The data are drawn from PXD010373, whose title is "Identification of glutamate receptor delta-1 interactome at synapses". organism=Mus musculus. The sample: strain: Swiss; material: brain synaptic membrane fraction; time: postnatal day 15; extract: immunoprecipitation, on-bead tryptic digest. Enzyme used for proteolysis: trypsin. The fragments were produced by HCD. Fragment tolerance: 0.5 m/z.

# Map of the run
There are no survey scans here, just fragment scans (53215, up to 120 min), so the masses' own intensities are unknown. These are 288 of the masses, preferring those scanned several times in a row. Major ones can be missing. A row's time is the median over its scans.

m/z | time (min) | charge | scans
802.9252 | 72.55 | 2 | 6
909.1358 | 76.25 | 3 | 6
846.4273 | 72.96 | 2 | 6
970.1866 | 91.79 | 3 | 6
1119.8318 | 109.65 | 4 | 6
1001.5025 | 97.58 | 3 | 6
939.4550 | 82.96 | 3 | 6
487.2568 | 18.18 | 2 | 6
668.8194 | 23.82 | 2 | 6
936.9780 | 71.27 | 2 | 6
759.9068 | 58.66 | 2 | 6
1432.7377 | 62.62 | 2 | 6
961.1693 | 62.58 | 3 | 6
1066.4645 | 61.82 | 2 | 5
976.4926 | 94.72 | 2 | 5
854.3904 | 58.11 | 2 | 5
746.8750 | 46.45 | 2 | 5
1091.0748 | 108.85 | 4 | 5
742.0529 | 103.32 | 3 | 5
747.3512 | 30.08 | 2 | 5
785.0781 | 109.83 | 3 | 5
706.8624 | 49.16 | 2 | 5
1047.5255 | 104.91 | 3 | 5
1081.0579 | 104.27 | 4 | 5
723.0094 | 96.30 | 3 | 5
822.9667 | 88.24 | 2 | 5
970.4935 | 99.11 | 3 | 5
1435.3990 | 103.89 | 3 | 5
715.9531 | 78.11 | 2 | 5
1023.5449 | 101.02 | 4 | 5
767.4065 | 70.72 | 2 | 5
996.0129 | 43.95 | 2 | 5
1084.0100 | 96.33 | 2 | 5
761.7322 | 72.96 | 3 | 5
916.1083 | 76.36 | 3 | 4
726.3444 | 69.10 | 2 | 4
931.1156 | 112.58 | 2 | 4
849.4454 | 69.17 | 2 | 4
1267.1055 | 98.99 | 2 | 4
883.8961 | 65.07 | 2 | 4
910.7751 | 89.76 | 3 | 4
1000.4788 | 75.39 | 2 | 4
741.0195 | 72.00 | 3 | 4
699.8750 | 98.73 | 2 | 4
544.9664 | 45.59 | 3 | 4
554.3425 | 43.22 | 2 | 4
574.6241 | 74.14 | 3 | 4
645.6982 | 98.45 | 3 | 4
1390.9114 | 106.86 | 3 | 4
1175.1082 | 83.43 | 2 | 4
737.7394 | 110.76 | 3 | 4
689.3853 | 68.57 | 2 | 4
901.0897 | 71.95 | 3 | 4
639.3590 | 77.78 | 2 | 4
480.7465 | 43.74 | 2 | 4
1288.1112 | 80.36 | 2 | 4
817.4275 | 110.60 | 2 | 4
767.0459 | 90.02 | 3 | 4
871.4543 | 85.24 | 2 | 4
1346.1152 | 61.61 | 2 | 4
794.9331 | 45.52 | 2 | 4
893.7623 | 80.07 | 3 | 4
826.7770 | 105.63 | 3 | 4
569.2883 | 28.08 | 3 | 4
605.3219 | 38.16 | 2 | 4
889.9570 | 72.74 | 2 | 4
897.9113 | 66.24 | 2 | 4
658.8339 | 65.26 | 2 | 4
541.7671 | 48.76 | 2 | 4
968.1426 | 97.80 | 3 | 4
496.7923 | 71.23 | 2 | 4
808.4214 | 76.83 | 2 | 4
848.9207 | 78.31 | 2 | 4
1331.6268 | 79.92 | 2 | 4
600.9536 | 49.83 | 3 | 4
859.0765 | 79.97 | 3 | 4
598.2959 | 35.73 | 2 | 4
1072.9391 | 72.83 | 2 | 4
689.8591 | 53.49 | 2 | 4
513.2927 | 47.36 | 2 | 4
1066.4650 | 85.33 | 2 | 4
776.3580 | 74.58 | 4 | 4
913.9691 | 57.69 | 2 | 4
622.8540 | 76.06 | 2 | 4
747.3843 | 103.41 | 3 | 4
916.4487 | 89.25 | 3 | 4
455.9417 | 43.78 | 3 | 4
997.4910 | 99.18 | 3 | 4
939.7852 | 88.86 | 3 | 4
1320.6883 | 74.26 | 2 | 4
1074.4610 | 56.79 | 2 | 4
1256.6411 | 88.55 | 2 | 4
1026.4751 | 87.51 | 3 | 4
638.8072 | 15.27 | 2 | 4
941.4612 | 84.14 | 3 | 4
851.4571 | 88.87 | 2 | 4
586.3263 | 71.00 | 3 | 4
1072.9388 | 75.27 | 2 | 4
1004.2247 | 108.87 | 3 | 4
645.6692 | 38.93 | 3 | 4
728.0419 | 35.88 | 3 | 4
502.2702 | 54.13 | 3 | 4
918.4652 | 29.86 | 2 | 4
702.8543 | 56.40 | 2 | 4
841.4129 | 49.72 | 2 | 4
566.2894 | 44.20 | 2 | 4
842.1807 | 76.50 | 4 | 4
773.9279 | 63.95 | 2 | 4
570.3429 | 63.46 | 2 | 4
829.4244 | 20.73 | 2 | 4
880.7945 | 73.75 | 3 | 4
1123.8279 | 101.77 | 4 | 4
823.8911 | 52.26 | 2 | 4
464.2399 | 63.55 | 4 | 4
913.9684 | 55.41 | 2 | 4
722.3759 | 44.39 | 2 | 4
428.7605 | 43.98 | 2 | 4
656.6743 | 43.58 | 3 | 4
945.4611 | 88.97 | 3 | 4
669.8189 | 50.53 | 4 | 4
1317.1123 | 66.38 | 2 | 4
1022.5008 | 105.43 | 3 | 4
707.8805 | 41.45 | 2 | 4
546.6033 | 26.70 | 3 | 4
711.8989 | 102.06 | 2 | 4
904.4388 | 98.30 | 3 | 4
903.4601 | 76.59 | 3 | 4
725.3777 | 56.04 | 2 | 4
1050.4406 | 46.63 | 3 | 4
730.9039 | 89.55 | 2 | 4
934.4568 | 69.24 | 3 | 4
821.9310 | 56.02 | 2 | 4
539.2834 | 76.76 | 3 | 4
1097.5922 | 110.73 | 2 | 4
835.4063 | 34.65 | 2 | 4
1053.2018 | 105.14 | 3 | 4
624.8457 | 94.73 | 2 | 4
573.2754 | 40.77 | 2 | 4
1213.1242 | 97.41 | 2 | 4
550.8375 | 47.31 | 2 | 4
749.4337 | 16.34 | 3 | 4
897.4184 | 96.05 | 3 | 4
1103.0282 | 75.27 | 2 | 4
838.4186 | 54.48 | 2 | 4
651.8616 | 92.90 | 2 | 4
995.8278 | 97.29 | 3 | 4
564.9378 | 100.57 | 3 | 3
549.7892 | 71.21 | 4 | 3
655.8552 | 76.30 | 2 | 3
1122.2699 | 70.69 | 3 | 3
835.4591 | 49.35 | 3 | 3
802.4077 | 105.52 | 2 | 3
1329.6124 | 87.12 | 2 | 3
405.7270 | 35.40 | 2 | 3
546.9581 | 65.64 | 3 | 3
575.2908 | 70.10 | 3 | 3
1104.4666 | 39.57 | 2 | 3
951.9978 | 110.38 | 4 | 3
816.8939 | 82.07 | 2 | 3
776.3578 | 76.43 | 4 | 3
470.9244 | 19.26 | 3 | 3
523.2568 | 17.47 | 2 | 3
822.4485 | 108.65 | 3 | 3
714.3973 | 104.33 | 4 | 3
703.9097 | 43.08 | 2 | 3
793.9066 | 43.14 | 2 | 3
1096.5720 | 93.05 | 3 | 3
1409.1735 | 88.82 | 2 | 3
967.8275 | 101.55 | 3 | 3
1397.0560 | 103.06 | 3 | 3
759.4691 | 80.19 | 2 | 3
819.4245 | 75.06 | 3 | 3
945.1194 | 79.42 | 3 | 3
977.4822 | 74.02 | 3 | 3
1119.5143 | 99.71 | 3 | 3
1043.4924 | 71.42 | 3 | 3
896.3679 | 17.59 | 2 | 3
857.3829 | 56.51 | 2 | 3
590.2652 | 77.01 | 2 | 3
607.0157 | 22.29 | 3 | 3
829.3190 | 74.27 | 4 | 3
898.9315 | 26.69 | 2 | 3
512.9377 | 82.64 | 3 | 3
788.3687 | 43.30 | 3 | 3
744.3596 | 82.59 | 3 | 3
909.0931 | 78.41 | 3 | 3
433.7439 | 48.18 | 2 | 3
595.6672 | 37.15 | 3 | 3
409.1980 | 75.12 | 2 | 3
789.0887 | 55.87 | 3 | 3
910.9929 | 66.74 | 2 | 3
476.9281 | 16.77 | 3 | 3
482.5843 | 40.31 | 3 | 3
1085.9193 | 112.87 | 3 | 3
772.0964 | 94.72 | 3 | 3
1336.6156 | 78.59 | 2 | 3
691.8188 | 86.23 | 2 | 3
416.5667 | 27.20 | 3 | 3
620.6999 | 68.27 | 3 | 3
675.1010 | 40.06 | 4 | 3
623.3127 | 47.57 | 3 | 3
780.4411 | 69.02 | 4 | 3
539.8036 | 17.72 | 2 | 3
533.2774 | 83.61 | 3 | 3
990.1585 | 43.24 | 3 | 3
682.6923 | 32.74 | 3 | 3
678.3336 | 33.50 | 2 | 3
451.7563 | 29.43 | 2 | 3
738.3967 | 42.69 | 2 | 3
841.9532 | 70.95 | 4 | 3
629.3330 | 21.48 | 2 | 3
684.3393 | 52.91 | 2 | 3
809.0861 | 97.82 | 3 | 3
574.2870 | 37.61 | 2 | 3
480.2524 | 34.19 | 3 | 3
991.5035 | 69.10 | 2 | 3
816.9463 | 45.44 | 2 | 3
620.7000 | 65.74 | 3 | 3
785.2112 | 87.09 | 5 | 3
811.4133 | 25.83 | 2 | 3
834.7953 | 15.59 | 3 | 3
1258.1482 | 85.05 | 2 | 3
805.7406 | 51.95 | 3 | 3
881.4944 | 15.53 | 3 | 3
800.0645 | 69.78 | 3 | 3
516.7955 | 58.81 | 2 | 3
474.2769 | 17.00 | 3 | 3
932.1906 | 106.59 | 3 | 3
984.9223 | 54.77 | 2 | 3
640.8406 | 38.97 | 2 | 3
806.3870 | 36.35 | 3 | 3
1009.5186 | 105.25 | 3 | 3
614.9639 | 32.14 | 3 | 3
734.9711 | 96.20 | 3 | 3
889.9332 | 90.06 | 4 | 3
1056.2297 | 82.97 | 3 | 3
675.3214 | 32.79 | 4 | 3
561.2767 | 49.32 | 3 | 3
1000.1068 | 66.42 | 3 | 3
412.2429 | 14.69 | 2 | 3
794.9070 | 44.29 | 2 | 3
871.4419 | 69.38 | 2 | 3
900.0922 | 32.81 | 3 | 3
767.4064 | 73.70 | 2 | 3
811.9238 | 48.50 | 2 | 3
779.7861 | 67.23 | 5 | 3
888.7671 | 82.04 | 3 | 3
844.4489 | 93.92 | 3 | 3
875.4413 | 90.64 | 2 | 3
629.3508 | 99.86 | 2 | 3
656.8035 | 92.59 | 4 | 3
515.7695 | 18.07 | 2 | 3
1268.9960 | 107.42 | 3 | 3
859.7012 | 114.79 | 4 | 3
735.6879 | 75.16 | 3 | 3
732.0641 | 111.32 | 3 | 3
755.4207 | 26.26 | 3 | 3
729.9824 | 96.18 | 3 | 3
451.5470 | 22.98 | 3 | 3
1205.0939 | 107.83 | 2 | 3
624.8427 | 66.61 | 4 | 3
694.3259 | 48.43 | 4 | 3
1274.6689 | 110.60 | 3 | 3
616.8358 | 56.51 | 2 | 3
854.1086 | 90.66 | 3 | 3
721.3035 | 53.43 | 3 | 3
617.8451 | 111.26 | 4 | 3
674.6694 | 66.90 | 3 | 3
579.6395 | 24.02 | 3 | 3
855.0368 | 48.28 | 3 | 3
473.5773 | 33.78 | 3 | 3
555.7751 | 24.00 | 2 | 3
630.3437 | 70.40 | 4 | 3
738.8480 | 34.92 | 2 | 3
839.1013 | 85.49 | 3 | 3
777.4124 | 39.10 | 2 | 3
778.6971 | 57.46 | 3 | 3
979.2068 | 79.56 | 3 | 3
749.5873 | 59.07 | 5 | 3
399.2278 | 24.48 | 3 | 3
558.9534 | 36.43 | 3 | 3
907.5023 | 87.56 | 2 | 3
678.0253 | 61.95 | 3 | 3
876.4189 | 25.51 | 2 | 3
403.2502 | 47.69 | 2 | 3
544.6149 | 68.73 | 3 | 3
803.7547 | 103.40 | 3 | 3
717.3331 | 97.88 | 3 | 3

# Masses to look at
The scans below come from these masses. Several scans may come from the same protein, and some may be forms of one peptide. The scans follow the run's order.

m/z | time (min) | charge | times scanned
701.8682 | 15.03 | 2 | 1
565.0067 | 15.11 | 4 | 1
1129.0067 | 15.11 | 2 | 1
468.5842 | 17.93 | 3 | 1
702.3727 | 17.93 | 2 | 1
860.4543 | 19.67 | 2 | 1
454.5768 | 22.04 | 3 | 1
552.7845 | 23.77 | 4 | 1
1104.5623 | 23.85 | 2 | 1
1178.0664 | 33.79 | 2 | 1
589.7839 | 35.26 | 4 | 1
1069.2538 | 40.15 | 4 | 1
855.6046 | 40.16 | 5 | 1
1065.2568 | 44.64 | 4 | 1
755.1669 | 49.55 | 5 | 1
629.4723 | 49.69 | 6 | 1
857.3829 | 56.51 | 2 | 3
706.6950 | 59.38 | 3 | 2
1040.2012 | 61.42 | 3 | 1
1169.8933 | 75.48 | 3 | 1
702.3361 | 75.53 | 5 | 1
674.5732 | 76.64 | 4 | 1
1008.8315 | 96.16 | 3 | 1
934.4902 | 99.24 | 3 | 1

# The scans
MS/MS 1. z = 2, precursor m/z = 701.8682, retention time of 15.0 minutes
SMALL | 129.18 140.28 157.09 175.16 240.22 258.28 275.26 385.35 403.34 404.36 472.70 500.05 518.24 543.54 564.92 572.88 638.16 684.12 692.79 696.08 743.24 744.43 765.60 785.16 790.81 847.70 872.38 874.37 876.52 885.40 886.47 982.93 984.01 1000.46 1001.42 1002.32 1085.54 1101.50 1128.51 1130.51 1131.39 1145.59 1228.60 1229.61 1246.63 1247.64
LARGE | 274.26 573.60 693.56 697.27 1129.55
Peak labels: y1 +R = 175.16 | y2 +V = 274.26 | y3 +E = 403.34 | y4 +D = 518.24 | y10 = 1145.59 | y10++ = 573.60 | y11++ +E = 638.16 | b9 = 1000.46 | b10 +E = 1129.55 | b11 +V = 1228.60 | y10-NH3 = 1128.51 | b2-H2O = 240.22 | a10 = 1101.50 | parent-H2O++ = 692.79 | y3 isotope = 404.36 | b9 isotope = 1001.42 | b10 isotope = 1130.51 | b11 isotope = 1229.61
Putative peptide: KEPSTVSRDEVR
How sure: 0.99
Runners-up: none
From: Microtubule-associated protein 2 (Map2, P20357)

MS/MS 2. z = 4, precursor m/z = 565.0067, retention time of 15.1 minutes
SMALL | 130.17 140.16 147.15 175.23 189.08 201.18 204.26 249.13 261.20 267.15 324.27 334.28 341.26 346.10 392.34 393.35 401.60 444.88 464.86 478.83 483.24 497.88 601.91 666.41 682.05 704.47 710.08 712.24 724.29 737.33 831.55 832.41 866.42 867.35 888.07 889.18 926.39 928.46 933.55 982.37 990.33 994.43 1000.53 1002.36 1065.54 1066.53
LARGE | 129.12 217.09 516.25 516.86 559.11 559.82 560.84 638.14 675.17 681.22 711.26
Peak labels: y1 +K = 147.15 | y2 +G = 204.26 | y3 +G = 261.20 | y4 +M = 392.34 | y7 +SEE = 737.33 | y8 +E = 866.42 | y9 +K = 994.43 | y9++ = 497.88 | y10 +A = 1065.54 | y11++ +H = 601.91 | y12++ +E = 666.41 | y14+++ +SK = 516.25 | y15++ +D = 831.55 | y16++ +I = 888.07 | y17+++ +H = 638.14 | y18+++ +E = 681.22 | y19+++ +E = 724.29 | b2 +SE = 217.09 | b3 +E = 346.10 | b4 +H = 483.24 | b6 +ID = 711.26 | b8 +SK = 926.39 | b12+++ = 464.86 | b16++ = 933.55 | b19+++ +MGG = 704.47 | y1-H2O = 129.12 | a2 = 189.08 | parent-H2O++++ = 560.84 | b6 isotope = 712.24 | y8 isotope = 867.35
Putative peptide: SEEHIDSKEHAKESEEMGGK
How sure: 0.99
Runners-up: none
From: Microtubule-associated protein 2 (Map2, P20357)

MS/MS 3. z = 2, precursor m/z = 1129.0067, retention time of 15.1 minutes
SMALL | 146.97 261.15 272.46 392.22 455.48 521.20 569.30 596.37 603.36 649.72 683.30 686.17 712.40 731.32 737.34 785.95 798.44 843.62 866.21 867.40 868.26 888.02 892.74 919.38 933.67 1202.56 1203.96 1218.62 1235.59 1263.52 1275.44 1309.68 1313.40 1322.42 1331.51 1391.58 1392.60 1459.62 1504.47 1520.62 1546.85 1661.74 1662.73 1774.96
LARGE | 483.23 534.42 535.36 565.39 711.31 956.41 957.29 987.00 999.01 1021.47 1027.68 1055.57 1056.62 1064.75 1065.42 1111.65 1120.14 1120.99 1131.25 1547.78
The same neutral mass as scan 2, in a different charge state and at about the same time. Shared peaks include scan 2's b4, b6, b16++, y3, y4, y7, y10 and y16++.
Peak labels: y3 +GGK = 261.15 | y4 +M = 392.22 | y5 +E = 521.20 | y7 +SE = 737.34 | y10 +AKE = 1065.42 | y11 +H = 1202.56 | y12 +E = 1331.51 | y13 +K = 1459.62 | y14 +S = 1546.85 | y15 +D = 1661.74 | y16 +I = 1774.96 | y16++ = 888.02 | y17++ +H = 956.41 | y18++ +E = 1021.47 | b4 = 483.23 | b5 +I = 596.37 | b6 +D = 711.31 | b7 +S = 798.44 | b9 +KE = 1055.57 | b11 +HA = 1263.52 | b12 +K = 1391.58 | b13 +E = 1520.62 | b16++ +SEE = 933.67 | b17++ +M = 999.01 | b18++ +G = 1027.68 | a6 = 683.30 | a11 = 1235.59 | parent-H2O++ = 1120.14 | b6 isotope = 712.40 | b9 isotope = 1056.62 | y15 isotope = 1662.73
Putative peptide: SEEHIDSKEHAKESEEMGGK
How sure: 0.99
Runners-up: none
From: Microtubule-associated protein 2 (Map2, P20357)

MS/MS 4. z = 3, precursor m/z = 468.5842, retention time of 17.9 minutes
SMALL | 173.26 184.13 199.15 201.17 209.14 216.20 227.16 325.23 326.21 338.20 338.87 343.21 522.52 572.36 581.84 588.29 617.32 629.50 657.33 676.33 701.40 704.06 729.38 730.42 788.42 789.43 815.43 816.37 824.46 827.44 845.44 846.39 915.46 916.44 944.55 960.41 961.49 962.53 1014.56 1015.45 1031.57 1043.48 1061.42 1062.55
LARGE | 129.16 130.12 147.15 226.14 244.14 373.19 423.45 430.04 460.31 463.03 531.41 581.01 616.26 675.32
Peak labels: y1 +K = 147.15 | y3 +PE = 373.19 | y4 +S = 460.31 | y5 +K = 588.29 | y6 +S = 675.32 | y6++ = 338.20 | y7 +I = 788.42 | y8 +G = 845.44 | y8++ = 423.45 | y9 +D = 960.41 | y10 +T = 1061.42 | y10++ = 531.41 | y11++ +V = 581.01 | b2 +DK = 244.14 | b3 +V = 343.21 | b6 +TDG = 616.26 | b7 +I = 729.38 | b8 +S = 816.37 | b9 +K = 944.55 | b10 +S = 1031.57 | b12++ +PE = 629.50 | y1-H2O = 129.16 | y6-H2O = 657.33 | b3-H2O = 325.23 | b10-NH3 = 1014.56 | a2 = 216.20 | b2-H2O or y6+++ = 226.14 | b6 isotope = 617.32 | y6 isotope = 676.33 | b7 isotope = 730.42 | y7 isotope = 789.43 | y8 isotope = 846.39 | y9 isotope = 961.49 | b10-NH3 isotope = 1015.45 | y10 isotope = 1062.55
Putative peptide: DKVTDGISKSPEK
How sure: 0.99
Runners-up: none
From: Microtubule-associated protein 2 (Map2, P20357)

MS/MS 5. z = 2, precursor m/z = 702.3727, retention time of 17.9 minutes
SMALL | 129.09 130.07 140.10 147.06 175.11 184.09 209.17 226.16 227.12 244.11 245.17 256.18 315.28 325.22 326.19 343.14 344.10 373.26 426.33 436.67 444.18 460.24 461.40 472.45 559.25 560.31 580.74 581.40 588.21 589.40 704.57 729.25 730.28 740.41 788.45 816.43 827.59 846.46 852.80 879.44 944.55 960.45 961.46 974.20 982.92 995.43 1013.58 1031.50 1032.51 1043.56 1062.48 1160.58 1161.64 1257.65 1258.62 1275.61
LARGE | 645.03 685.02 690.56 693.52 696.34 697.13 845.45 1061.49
The same neutral mass as scan 4, in a different charge state and at about the same time. Shared peaks include that scan's y1, y3, y4, y7, y8, y9, y10 and y11++.
Peak labels: y1 +K = 147.06 | y3 +PE = 373.26 | y4 +S = 460.24 | y7 +ISK = 788.45 | y8 +G = 845.45 | y9 +D = 960.45 | y10 +T = 1061.49 | y11 +V = 1160.58 | y11++ = 580.74 | y12++ +K = 645.03 | b2 +DK = 244.11 | b3 +V = 343.14 | b4 +T = 444.18 | b5 +D = 559.25 | b7 +GI = 729.25 | b8 +S = 816.43 | b9 +K = 944.55 | b10 +S = 1031.50 | b12 +PE = 1257.65 | y1-H2O = 129.09 | y10-H2O = 1043.56 | b2-H2O = 226.16 | b3-H2O = 325.22 | b10-H2O = 1013.58 | a3 = 315.28 | parent-H2O++ = 693.52 | y4 isotope = 461.40 | b5 isotope = 560.31 | b7 isotope = 730.28 | y8 isotope = 846.46 | y9 isotope = 961.46 | y10 isotope = 1062.48 | y11 isotope = 1161.64 | b12 isotope = 1258.62
Putative peptide: DKVTDGISKSPEK
How sure: 0.99
Runners-up: none
From: Microtubule-associated protein 2 (Map2, P20357)

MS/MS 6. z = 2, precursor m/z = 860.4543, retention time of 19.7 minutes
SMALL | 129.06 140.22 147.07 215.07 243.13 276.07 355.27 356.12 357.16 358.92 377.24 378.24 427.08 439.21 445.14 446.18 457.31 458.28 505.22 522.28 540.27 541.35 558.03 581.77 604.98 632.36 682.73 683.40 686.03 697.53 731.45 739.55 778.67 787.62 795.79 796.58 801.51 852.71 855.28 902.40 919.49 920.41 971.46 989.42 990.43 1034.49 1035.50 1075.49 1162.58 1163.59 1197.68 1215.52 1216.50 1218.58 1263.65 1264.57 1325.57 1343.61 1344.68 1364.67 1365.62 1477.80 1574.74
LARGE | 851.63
Peak labels: y1 +K = 147.07 | y2 +E = 276.07 | y3 +T = 377.24 | y4 +K = 505.22 | y6 +PE = 731.45 | y8 +TS = 919.49 | y9 +D = 1034.49 | y10 +K = 1162.58 | y11 +T = 1263.65 | y11++ = 632.36 | y12 +T = 1364.67 | y12++ = 682.73 | y13++ +I = 739.55 | b2 +EL = 243.13 | b3 +I = 356.12 | b4 +T = 457.31 | b7 +TKD = 801.51 | b9 +TS = 989.42 | b11 +PE = 1215.52 | b12 +K = 1343.61 | y1-H2O = 129.06 | b4-H2O = 439.21 | b5-H2O = 540.27 | b9-H2O = 971.46 | b11-H2O = 1197.68 | a2 = 215.07 | b14++ or y14-NH3++ = 787.62 | parent-H2O++ = 851.63 | b3 isotope = 357.16 | y3 isotope = 378.24 | b4 isotope = 458.28 | y8 isotope = 920.41 | b9 isotope = 990.43 | y9 isotope = 1035.50 | y10 isotope = 1163.59 | b11 isotope = 1216.50 | y11 isotope = 1264.57 | b12 isotope = 1344.68 | y12 isotope = 1365.62
Putative peptide: ELITTKDTSPEKTEK
How sure: 0.99
Runners-up: none
From: Microtubule-associated protein 2 (Map2, P20357)

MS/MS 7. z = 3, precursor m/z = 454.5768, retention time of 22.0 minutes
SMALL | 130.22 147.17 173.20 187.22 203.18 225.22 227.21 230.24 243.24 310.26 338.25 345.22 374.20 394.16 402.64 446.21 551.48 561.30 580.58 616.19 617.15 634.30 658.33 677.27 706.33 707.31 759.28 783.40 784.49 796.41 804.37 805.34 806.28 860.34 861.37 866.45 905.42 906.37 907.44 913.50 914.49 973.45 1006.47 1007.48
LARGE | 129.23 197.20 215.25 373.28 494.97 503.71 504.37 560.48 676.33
Relative to scan 6, the neutral mass is about 358.19 Da lighter. The peaks in common include that scan's b2 and y1. Shifted by that mass: that scan's y6 to 373.28 (y3 here), y8 to 561.30 (y5 here), y9 to 676.33 (y6 here), y10 to 804.37 (y7 here), y11 to 905.42 (y8 here).
Peak labels: y1 +K = 147.17 | y3 +PE = 373.28 | y3++ = 187.22 | y5 +TS = 561.30 | y6 +D = 676.33 | y7 +K = 804.37 | y7++ = 402.64 | y8 +T = 905.42 | y9 +T = 1006.47 | y9++ = 503.71 | y10++ +I = 560.48 | y11++ +L = 617.15 | b2 +EL = 243.24 | y1-H2O = 129.23 | y6-H2O = 658.33 | y10-H2O++ = 551.48 | b2-H2O = 225.22 | b3-H2O = 338.25 | b7-H2O = 783.40 | a2 = 215.25 | y6 isotope = 677.27 | y7 isotope = 805.34 | y8 isotope = 906.37 | y9 isotope = 1007.48
Putative peptide: ELITTKDTSPEK
How sure: 0.99
Runners-up: none
From: Microtubule-associated protein 2 (Map2, P20357)

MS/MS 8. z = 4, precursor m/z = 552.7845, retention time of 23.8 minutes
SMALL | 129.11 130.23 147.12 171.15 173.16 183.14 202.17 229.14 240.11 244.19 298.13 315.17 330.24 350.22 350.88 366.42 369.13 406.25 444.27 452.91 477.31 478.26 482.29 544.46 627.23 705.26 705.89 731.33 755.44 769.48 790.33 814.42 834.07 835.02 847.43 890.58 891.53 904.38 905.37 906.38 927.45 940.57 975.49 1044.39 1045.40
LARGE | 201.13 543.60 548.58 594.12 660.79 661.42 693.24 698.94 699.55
Peak labels: y1 +K = 147.12 | y6 = 699.55 | y6++ = 350.22 | y7 +D = 814.42 | y12++ = 705.26 | y13++ +K = 769.48 | y14++ +E = 834.07 | y15++ +L = 890.58 | y15+++ = 594.12 | y16+++ +V = 627.23 | y17+++ +T = 660.79 | b2 +LD = 229.14 | b3 +T = 330.24 | b13++ = 755.44 | y1-H2O = 129.11 | y18-H2O+++ = 693.24 | a2 = 201.13 | parent-H2O++++ = 548.58
Putative peptide: LDTVLEKSEEHIDSKEHAK
How sure: 0.99
Runners-up: none
From: Microtubule-associated protein 2 (Map2, P20357)

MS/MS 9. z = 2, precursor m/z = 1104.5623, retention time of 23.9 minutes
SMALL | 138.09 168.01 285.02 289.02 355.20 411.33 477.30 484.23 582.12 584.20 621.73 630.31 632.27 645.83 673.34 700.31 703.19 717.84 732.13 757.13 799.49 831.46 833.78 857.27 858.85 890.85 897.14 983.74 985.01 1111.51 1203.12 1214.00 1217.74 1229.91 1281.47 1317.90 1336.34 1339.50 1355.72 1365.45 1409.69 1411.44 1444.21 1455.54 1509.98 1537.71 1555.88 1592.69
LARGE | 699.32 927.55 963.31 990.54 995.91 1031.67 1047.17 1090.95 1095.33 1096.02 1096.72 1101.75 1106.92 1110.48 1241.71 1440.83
Peak labels: y3 +HAK = 355.20 | y4 +E = 484.23 | y6 +SK = 699.32 | y8 +ID = 927.55 | y12 = 1409.69 | y13 +K = 1537.71 | y17++ = 990.54 | b7 = 799.49 | b18++ = 1031.67 | b4-H2O = 411.33 | parent-H2O++ = 1096.02 | y6 isotope = 700.31
Putative peptide: LDTVLEKSEEHIDSKEHAK
How sure: 0.99
Runners-up: none
From: Microtubule-associated protein 2 (Map2, P20357)

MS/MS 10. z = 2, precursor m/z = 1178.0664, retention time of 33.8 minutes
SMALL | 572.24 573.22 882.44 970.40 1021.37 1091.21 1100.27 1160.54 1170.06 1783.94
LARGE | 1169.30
Peak labels: y10 = 1021.37 | b6 = 572.24 | b10 or y21++ = 1100.27 | parent-H2O++ = 1169.30 | b6 isotope = 573.22
Putative peptide: RGVSGDREENSFSLNSSISSAR
How sure: 0.60
Runners-up: none
From: Microtubule-associated protein 2 (Map2, P20357), if the peptide is right

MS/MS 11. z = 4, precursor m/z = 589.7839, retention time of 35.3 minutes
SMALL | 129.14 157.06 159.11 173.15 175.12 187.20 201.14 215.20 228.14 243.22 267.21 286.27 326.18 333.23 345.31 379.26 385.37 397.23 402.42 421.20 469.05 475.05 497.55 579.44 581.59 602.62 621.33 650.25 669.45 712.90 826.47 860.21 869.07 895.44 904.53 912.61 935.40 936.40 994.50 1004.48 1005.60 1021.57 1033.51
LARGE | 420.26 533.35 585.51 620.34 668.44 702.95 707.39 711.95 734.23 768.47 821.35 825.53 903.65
Peak labels: y1 +R = 175.12 | y3 +SA = 333.23 | y4 +S = 420.26 | y5 +I = 533.35 | y5++ = 267.21 | y6 +S = 620.34 | y7 +S = 707.39 | y8 +N = 821.35 | y10 +SL = 1021.57 | y21+++ = 734.23 | b12++ = 668.44 | b13++ +S = 711.95 | b13+++ = 475.05 | b14++ +L = 768.47 | b15++ +N = 825.53 | b16++ +S = 869.07 | b17++ +S = 912.61 | y2-H2O = 228.14 | b13-H2O++ = 702.95 | b17-H2O++ = 903.65 | a1 = 129.14 | y4 isotope = 421.20 | y6 isotope = 621.33
Putative peptide: RGVSGDREEN[+0.9840]SFSLNSSISSAR
How sure: 0.80
Runners-up: none
From: Microtubule-associated protein 2 (Map2, P20357), if the peptide is right

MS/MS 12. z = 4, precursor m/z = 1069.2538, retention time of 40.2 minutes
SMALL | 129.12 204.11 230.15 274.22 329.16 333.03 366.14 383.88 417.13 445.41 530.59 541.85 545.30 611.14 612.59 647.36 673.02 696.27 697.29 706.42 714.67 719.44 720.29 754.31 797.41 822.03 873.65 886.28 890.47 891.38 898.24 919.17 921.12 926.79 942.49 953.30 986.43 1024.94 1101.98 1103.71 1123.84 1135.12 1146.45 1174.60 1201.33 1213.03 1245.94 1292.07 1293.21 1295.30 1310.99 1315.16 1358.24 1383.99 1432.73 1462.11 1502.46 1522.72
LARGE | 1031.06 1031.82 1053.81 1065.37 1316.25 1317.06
Peak labels: y2 +GK = 204.11 | y3 +E = 333.03 | y5 +PD = 545.30 | y20++ = 1103.71 | y23++ +ESY = 1293.21 | y31+++ = 1174.60 | y35+++ = 1316.25 | b3 +VTK = 329.16 | b8 = 890.47 | y1-H2O = 129.12 | b8 isotope = 891.38
Putative peptide: VTKPDLVHQEAVDKEESYESSGEHESLTM[+15.9949]ESLKPDEGK
How sure: 0.90
Runners-up: none
From: Microtubule-associated protein 2 (Map2, P20357)

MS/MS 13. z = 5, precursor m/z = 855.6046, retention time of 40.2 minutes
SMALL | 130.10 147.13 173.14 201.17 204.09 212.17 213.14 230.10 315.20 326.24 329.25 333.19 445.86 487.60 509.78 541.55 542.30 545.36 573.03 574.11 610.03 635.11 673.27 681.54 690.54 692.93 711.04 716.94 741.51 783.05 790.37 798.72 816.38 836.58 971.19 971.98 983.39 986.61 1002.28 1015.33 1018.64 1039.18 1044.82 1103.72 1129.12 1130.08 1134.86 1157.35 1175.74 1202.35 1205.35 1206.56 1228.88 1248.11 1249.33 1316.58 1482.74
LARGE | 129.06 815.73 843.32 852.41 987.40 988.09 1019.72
Same neutral mass as scan 12, in a different charge state and at about the same time. Recurring here: that scan's b3, y2, y3, y5 and y20++.
Peak labels: y1 +K = 147.13 | y2 +G = 204.09 | y3 +E = 333.19 | y5 +PD = 545.36 | y6 +K = 673.27 | y19++ = 1039.18 | y20++ +E = 1103.72 | y22++ +SY = 1228.88 | y26+++ = 986.61 | y27+++ +V = 1019.72 | b2 +VT = 201.17 | b3 +K = 329.25 | b8++ = 445.86 | b9 +Q = 1018.64 | b9++ = 509.78 | b11++ +EA = 610.03 | b26+++ = 971.19 | y1-H2O = 129.06 | y3-H2O = 315.20 | b15-H2O++ = 836.58 | a2 = 173.14 | y14++ or y21+++ = 790.37 | parent-H2O^5 = 852.41
Putative peptide: VTKPDLVHQEAVDKEESYESSGEHESLTM[+15.9949]ESLKPDEGK
How sure: 0.98
Runners-up: none
From: Microtubule-associated protein 2 (Map2, P20357)

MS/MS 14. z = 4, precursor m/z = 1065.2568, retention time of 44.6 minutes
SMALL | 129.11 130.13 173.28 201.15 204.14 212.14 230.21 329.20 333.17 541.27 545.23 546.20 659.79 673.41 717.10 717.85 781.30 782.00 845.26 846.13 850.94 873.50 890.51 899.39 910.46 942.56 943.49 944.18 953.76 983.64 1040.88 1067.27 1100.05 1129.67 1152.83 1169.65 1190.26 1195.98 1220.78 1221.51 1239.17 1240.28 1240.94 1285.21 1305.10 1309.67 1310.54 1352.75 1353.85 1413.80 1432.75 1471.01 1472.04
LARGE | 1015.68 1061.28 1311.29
Compared with scan 12, the neutral mass is about 15.99 Da lighter. The peaks in common include scan 12's b3, b8, y2, y3 and y5. Moved by the same mass, divided by the ion's charge: scan 12's y23++ to 1285.21, y35+++ to 1310.54.
Peak labels: y2 +GK = 204.14 | y3 +E = 333.17 | y5 +PD = 545.23 | y6 +K = 673.41 | y17++ = 944.18 | y22++ = 1220.78 | y23++ +E = 1285.21 | y35+++ = 1310.54 | b2 +VT = 201.15 | b3 +K = 329.20 | b5 +PD = 541.27 | b8 +LVH = 890.51 | b13 = 1432.75 | b17++ = 953.76 | b35+++ = 1309.67 | b36+++ +E = 1352.75 | y1-H2O = 129.11 | b10-H2O = 1129.67 | b25+++ or y25+++ = 942.56 | y5 isotope = 546.20
Putative peptide: VTKPDLVHQEAVDKEESYESSGEHESLTMESLKPDEGK
How sure: 0.99
Runners-up: none
From: Microtubule-associated protein 2 (Map2, P20357)

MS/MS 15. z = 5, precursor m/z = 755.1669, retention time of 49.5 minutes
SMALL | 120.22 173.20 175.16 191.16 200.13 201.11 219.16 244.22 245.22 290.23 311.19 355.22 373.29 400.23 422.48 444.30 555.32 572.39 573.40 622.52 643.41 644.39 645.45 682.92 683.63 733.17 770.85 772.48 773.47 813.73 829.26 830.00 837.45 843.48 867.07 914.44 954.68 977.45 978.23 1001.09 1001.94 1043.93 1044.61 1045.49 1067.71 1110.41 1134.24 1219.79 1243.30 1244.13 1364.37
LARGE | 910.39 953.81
Peak labels: y2 +PK = 244.22 | y3 +E = 373.29 | y4 +A = 444.30 | y5 +Q = 572.39 | y6 +A = 643.41 | y7 +E = 772.48 | y8 +A = 843.48 | y9 +A = 914.44 | y15++ = 830.00 | b2 +FA = 219.16 | b3 +A = 290.23 | b21+++ = 829.26 | b24+++ +IEM = 953.81 | b25+++ +A = 977.45 | b26+++ +A = 1001.09 | b27+++ +E = 1043.93 | b28+++ +A = 1067.71 | y3-H2O = 355.22 | b2-H2O = 201.11 | a2 = 191.16 | b15++ or b22+++ = 867.07 | y5 isotope = 573.40 | y7 isotope = 773.47
Putative peptide: FAAPAQPEEERRPRPHDEELEIEMAAEAQAEPK
How sure: 0.90
Runners-up: none
From: Microtubule-associated protein 2 (Map2, P20357)

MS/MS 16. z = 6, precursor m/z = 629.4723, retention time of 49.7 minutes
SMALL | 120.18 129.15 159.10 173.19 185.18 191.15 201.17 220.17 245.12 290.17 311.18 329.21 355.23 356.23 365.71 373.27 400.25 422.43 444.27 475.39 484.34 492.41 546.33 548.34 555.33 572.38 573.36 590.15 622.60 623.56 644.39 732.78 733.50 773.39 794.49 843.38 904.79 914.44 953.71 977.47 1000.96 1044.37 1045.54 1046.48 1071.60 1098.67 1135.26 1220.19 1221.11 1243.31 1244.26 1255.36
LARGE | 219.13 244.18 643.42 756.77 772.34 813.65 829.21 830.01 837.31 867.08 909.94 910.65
The same neutral mass as scan 15, at another charge and at about the same time. The peaks in common include that scan's y2, y3, y4, y5, y6, y7, y8 and y9.
Peak labels: y2 +PK = 244.18 | y3 +E = 373.27 | y4 +A = 444.27 | y5 +Q = 572.38 | y6 +A = 643.42 | y7 +E = 772.34 | y8 +A = 843.38 | y8++ = 422.43 | y9 +A = 914.44 | y10 +M = 1045.54 | b2 +FA = 219.13 | b3 +A = 290.17 | b21++ = 1243.31 | b21+++ = 829.21 | b23+++ +IE = 909.94 | b24+++ +M = 953.71 | b25+++ +A = 977.47 | y1-H2O = 129.15 | y3-H2O = 355.23 | y5-NH3 = 555.33 | b2-H2O = 201.17 | b8-H2O = 794.49 | a2 = 191.15 | b15++ or b22+++ = 867.08 | immonium F = 120.18 | y5 isotope = 573.36 | y6 isotope = 644.39 | y7 isotope = 773.39 | y10 isotope = 1046.48
Putative peptide: FAAPAQPEEERRPRPHDEELEIEMAAEAQAEPK
How sure: 0.99
Runners-up: none
From: Microtubule-associated protein 2 (Map2, P20357)

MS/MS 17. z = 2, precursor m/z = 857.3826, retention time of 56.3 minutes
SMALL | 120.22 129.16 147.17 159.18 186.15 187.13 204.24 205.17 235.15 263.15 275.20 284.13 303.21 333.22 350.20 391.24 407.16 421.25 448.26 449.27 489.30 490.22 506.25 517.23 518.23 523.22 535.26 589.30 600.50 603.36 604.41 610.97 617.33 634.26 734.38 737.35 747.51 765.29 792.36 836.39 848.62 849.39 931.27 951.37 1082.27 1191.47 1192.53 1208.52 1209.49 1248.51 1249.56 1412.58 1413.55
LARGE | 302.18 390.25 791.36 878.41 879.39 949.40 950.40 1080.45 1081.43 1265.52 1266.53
Peak labels: y1 +K = 147.17 | y2 +G = 204.24 | y3 +A = 275.20 | y4 +D = 390.25 | y5 +V = 489.30 | y6 +N = 603.36 | y7 +M = 734.38 | y8 +G = 791.36 | y9 +S = 878.41 | y10 +A = 949.40 | y11 +M = 1080.45 | y12 +Q = 1208.52 | y13 +G = 1265.52 | y14 +F = 1412.58 | b2 +VS = 187.13 | b3 +D = 302.18 | b4 +F = 449.27 | b5 +G = 506.25 | b6 +Q = 634.26 | b7 +M = 765.29 | b8 +A = 836.39 | y1-H2O = 129.16 | y2-H2O = 186.15 | y12-NH3 = 1191.47 | y13-NH3 = 1248.51 | b3-H2O = 284.13 | b6-NH3 = 617.33 | a2 = 159.18 | a4 = 421.25 | a7 = 737.35 | parent-H2O++ = 848.62 | immonium F = 120.22 | y4 isotope = 391.24 | y5 isotope = 490.22 | y8 isotope = 792.36 | y9 isotope = 879.39 | y10 isotope = 950.40 | y11 isotope = 1081.43 | y12-NH3 isotope = 1192.53 | y12 isotope = 1209.49 | y13-NH3 isotope = 1249.56 | y13 isotope = 1266.53 | y14 isotope = 1413.55
Putative peptide: VSDFGQMASGMNVDAGK
How sure: 0.99
Runners-up: none
From: Microtubule-associated protein 2 (Map2, P20357)

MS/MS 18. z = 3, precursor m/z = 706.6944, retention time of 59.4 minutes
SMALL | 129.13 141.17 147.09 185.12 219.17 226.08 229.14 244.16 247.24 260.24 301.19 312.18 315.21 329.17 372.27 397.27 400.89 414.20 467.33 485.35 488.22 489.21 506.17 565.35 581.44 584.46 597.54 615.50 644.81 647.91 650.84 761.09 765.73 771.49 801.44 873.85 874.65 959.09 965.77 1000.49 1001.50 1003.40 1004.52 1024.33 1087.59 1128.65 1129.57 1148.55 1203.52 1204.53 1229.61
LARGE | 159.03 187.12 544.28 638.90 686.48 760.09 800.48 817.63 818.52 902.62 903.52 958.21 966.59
Peak labels: y1 +K = 147.09 | y2 +I = 260.24 | y4 +LD = 488.22 | y7 +PSQ = 800.48 | y7++ = 400.89 | y9 +AE = 1000.49 | y10 +K = 1128.65 | y11 +T = 1229.61 | y11++ = 615.50 | y13++ +AA = 686.48 | y14++ +F = 760.09 | y15++ +D = 817.63 | y16++ +L = 873.85 | y17++ +G = 902.62 | y18++ +Q = 966.59 | y18+++ = 644.81 | y19++ +D = 1024.33 | b2 +AD = 187.12 | b3 +Q = 315.21 | b4 +G = 372.27 | b5 +L = 485.35 | y1-H2O = 129.13 | b5-H2O = 467.33 | a2 = 159.03 | y12++ or b13-H2O++ = 650.84 | y7 isotope = 801.44 | y9 isotope = 1001.50 | y10 isotope = 1129.57
Putative peptide: ADQGLDFAATKAEPSQLDIK
How sure: 0.99
Runners-up: none
From: Microtubule-associated protein 2 (Map2, P20357)

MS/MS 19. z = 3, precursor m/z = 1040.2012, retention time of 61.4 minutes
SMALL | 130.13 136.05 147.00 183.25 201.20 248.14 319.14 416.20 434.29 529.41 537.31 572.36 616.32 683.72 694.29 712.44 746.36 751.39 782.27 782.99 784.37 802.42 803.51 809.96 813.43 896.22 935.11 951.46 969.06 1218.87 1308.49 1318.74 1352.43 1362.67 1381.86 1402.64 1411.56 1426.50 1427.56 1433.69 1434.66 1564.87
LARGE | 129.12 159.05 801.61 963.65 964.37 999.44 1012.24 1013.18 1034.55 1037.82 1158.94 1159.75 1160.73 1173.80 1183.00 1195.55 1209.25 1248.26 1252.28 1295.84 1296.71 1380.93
Peak labels: y1 +K = 147.00 | y2 +T = 248.14 | y3 +A = 319.14 | y5 +FA = 537.31 | y13++ = 683.72 | y15++ +PT = 782.27 | y22++ = 1158.94 | y24++ +SV = 1252.28 | y25++ +S = 1295.84 | y26++ +L = 1352.43 | y27++ +G = 1380.93 | y28+++ +K = 963.65 | b4 = 416.20 | b5 +L = 529.41 | b6 +S = 616.32 | y1-H2O = 129.12 | b8-H2O = 784.37 | b28-H2O++ or b28-NH3++ = 1427.56 | parent-H2O+++ = 1034.55
Putative peptide: TEKGLSSVPEVAEVEPTTKADQGLDFAATK
How sure: 0.90
Runners-up: none
From: Microtubule-associated protein 2 (Map2, P20357)

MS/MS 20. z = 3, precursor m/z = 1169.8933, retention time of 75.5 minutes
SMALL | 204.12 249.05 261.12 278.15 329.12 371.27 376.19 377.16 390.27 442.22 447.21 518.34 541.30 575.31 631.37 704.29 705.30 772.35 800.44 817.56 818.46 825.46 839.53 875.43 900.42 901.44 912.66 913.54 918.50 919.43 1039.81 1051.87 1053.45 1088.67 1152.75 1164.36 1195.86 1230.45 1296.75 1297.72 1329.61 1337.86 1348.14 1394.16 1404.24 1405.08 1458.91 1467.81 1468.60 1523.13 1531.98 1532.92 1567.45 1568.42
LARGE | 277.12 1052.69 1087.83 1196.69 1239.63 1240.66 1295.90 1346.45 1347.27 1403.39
Peak labels: y2 +GK = 204.12 | y3 +G = 261.12 | y4 +E = 390.27 | y5 +K = 518.34 | y6 +I = 631.37 | y8 +GH = 825.46 | y9 +S = 912.66 | y16++ = 839.53 | y20++ = 1051.87 | y21++ +A = 1087.83 | y23++ +SE = 1195.86 | y25++ +LS = 1295.90 | y26++ +T = 1346.45 | b2 +FE = 277.12 | b3 +V = 376.19 | b4 +A = 447.21 | b5 +Q = 575.31 | b6 +E = 704.29 | b7 +L = 817.56 | b8 +T = 918.50 | b7-NH3 = 800.44 | b8-H2O = 900.42 | b8-NH3 = 901.44 | a2 = 249.05 | b3 isotope = 377.16 | b6 isotope = 705.30 | b8 isotope = 919.43
Putative peptide: FEVAQELTLSSEAPQEADSFMGVESGHIKEGGK
How sure: 0.99
Runners-up: none
From: Microtubule-associated protein 2 (Map2, P20357)

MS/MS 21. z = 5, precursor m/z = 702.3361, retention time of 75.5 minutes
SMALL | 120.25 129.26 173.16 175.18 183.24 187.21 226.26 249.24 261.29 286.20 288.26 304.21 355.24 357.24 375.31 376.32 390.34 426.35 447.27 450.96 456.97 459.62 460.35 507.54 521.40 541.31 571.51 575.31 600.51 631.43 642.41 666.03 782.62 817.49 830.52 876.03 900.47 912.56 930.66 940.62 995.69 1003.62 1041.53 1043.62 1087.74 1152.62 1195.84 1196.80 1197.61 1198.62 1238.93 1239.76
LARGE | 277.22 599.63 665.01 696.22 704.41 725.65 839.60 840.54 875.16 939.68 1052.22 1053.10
Same neutral mass as scan 20, at another charge and at about the same time. Recurring here: scan 20's y3, y4, y6, y9, y16++, y20++, y21++ and y23++.
Peak labels: y3 +GGK = 261.29 | y4 +E = 390.34 | y6 +IK = 631.43 | y9 +SGH = 912.56 | y9++ = 456.97 | y10 +E = 1041.53 | y10++ = 521.40 | y12 +GV = 1197.61 | y12++ = 599.63 | y13++ +M = 665.01 | y16++ +DSF = 839.60 | y17++ +A = 875.16 | y18++ +E = 939.68 | y19++ +Q = 1003.62 | y20++ +P = 1052.22 | y21++ +A = 1087.74 | y21+++ = 725.65 | y23++ +SE = 1195.84 | y24++ +S = 1238.93 | b2 +FE = 277.22 | b3 +V = 376.32 | b4 +A = 447.27 | b5 +Q = 575.31 | b6 +E = 704.41 | b7 +L = 817.49 | y16-H2O++ = 830.52 | y18-H2O++ = 930.66 | b8-H2O = 900.47 | a2 = 249.24 | y12 isotope = 1198.62
Putative peptide: FEVAQELTLSSEAPQEADSFMGVESGHIKEGGK
How sure: 0.99
Runners-up: none
From: Microtubule-associated protein 2 (Map2, P20357)

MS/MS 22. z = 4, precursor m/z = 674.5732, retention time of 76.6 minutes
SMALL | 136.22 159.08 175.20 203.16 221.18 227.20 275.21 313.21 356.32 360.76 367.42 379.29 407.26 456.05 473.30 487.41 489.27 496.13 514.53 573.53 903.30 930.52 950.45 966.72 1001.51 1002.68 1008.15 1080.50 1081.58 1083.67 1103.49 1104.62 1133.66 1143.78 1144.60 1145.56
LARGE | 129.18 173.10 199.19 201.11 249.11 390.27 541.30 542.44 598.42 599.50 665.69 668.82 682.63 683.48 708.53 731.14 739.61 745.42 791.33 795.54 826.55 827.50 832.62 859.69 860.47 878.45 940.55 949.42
Relative to scan 17, this peptide measures about 981.51 Da heavier. Shared peaks include scan 17's y3, y4, y5, y8, y9, y10 and y11.
Peak labels: y3 +AGK = 275.21 | y4 +D = 390.27 | y5 +V = 489.27 | y8 +GMN = 791.33 | y9 +S = 878.45 | y10 +A = 949.42 | y11 +M = 1080.50 | y24+++ = 832.62 | b2 +AE = 201.11 | y1-H2O = 129.18 | b5-NH3 = 496.13 | b22-H2O++ = 1144.60 | a2 = 173.10 | y10 isotope = 950.45
Putative peptide: AEPSQLDIKVSDFGQMASGMNVDAGK
How sure: 0.90
Runners-up: none
From: Microtubule-associated protein 2 (Map2, P20357)

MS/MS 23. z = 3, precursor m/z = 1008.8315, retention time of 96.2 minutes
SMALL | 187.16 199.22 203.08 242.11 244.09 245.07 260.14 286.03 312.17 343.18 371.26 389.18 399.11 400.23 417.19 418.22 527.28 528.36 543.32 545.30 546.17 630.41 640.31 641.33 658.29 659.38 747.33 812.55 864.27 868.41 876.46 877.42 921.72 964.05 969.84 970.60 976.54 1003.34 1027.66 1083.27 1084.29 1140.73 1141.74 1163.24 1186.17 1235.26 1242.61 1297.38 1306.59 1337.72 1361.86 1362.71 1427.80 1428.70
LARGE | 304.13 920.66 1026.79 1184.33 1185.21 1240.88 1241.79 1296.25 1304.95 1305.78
Peak labels: y2 +LK = 260.14 | y5 +PGE = 543.32 | y7 +TC = 747.33 | y8 +E = 876.46 | y14++ = 812.55 | y16++ +SE = 920.66 | y17++ +V = 969.84 | y18++ +L = 1026.79 | y19++ +L = 1083.27 | y20++ +D = 1140.73 | y21++ +S = 1184.33 | y22++ +I = 1240.88 | y23++ +Q = 1304.95 | b2 +SD = 203.08 | b3 +T = 304.13 | b4 +L = 417.19 | b5 +Q = 545.30 | b6 +I = 658.29 | y2-H2O = 242.11 | y3-H2O = 371.26 | b3-H2O = 286.03 | b4-H2O = 399.11 | b5-H2O = 527.28 | b6-H2O = 640.31 | a6 = 630.41 | b4 isotope = 418.22 | b5 isotope = 546.17 | b6 isotope = 659.38 | y8 isotope = 877.42
Putative peptide: SDTLQISDLLVSESREEFVETCPGELK
How sure: 0.99
Runners-up: none
From: Microtubule-associated protein 2 (Map2, P20357)

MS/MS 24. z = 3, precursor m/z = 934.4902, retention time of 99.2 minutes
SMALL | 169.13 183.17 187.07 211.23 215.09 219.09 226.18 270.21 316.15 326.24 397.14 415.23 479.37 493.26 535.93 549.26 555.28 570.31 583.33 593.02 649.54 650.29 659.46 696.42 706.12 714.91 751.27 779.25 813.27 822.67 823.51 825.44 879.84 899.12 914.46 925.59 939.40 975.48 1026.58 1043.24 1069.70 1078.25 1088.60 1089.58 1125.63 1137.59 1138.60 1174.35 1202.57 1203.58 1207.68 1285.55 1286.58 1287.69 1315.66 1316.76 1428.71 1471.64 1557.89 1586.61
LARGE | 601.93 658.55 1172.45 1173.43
Peak labels: y2 +VT = 219.09 | b2 +RL = 270.21 | b5 +SNV = 570.31 | b10 = 975.48 | b11 +I = 1088.60 | b12 +N = 1202.57 | b12++ = 601.93 | b13 +L = 1315.66 | b13++ = 658.55 | b14 +L = 1428.71 | b14++ = 714.91 | b15 +E = 1557.89 | b21++ = 1078.25 | y3-H2O = 316.15 | y9-H2O = 914.46 | b13-H2O++ = 649.54 | b14-H2O++ = 706.12 | b22-H2O++ = 1125.63 | b11 isotope = 1089.58 | b12 isotope = 1203.58 | b13 isotope = 1316.76
Putative peptide: RLSNVSSSGSINLLESPQLATLAEDVT
How sure: 0.90
Runners-up: none
From: Microtubule-associated protein 2 (Map2, P20357)

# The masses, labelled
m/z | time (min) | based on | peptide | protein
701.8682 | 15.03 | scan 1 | KEPSTVSRDEVR | Map2
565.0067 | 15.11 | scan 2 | SEEHIDSKEHAKESEEMGGK | Map2
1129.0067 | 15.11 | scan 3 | SEEHIDSKEHAKESEEMGGK | Map2
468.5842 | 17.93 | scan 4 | DKVTDGISKSPEK | Map2
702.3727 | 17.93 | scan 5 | DKVTDGISKSPEK | Map2
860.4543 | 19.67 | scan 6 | ELITTKDTSPEKTEK | Map2
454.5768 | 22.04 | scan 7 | ELITTKDTSPEK | Map2
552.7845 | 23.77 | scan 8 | LDTVLEKSEEHIDSKEHAK | Map2
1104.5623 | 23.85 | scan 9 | LDTVLEKSEEHIDSKEHAK | Map2
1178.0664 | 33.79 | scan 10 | RGVSGDREENSFSLNSSISSAR (uncertain) | Map2, if the peptide is right
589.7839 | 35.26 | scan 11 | RGVSGDREEN[+0.9840]SFSLNSSISSAR (uncertain) | Map2, if the peptide is right
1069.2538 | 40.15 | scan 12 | VTKPDLVHQEAVDKEESYESSGEHESLTM[+15.9949]ESLKPDEGK | Map2
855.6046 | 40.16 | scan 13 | VTKPDLVHQEAVDKEESYESSGEHESLTM[+15.9949]ESLKPDEGK | Map2
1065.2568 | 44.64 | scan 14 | VTKPDLVHQEAVDKEESYESSGEHESLTMESLKPDEGK | Map2
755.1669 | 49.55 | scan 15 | FAAPAQPEEERRPRPHDEELEIEMAAEAQAEPK | Map2
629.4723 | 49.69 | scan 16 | FAAPAQPEEERRPRPHDEELEIEMAAEAQAEPK | Map2
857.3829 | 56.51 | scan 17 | VSDFGQMASGMNVDAGK | Map2
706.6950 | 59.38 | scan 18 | ADQGLDFAATKAEPSQLDIK | Map2
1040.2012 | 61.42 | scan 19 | TEKGLSSVPEVAEVEPTTKADQGLDFAATK | Map2
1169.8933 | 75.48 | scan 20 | FEVAQELTLSSEAPQEADSFMGVESGHIKEGGK | Map2
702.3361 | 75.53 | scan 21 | FEVAQELTLSSEAPQEADSFMGVESGHIKEGGK | Map2
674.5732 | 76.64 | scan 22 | AEPSQLDIKVSDFGQMASGMNVDAGK | Map2
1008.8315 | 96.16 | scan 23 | SDTLQISDLLVSESREEFVETCPGELK | Map2
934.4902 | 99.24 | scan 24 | RLSNVSSSGSINLLESPQLATLAEDVT | Map2

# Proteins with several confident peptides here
- Scans 1, 2, 3, 4, 5, 6, 7, 8, 9, 12, 13, 14, 15, 16, 17, 18, 19, 20, 21, 22, 23 and 24: 15 peptides of Microtubule-associated protein 2 (Map2, P20357). These scans cover residues 962-988, 1005-1072, 1078-1110, 1120-1157, 1258-1284, 1317-1349, 1453-1464, 1530-1542 and 1794-1820 of its 1828 residues. Scans 10 and 11 may belong here too.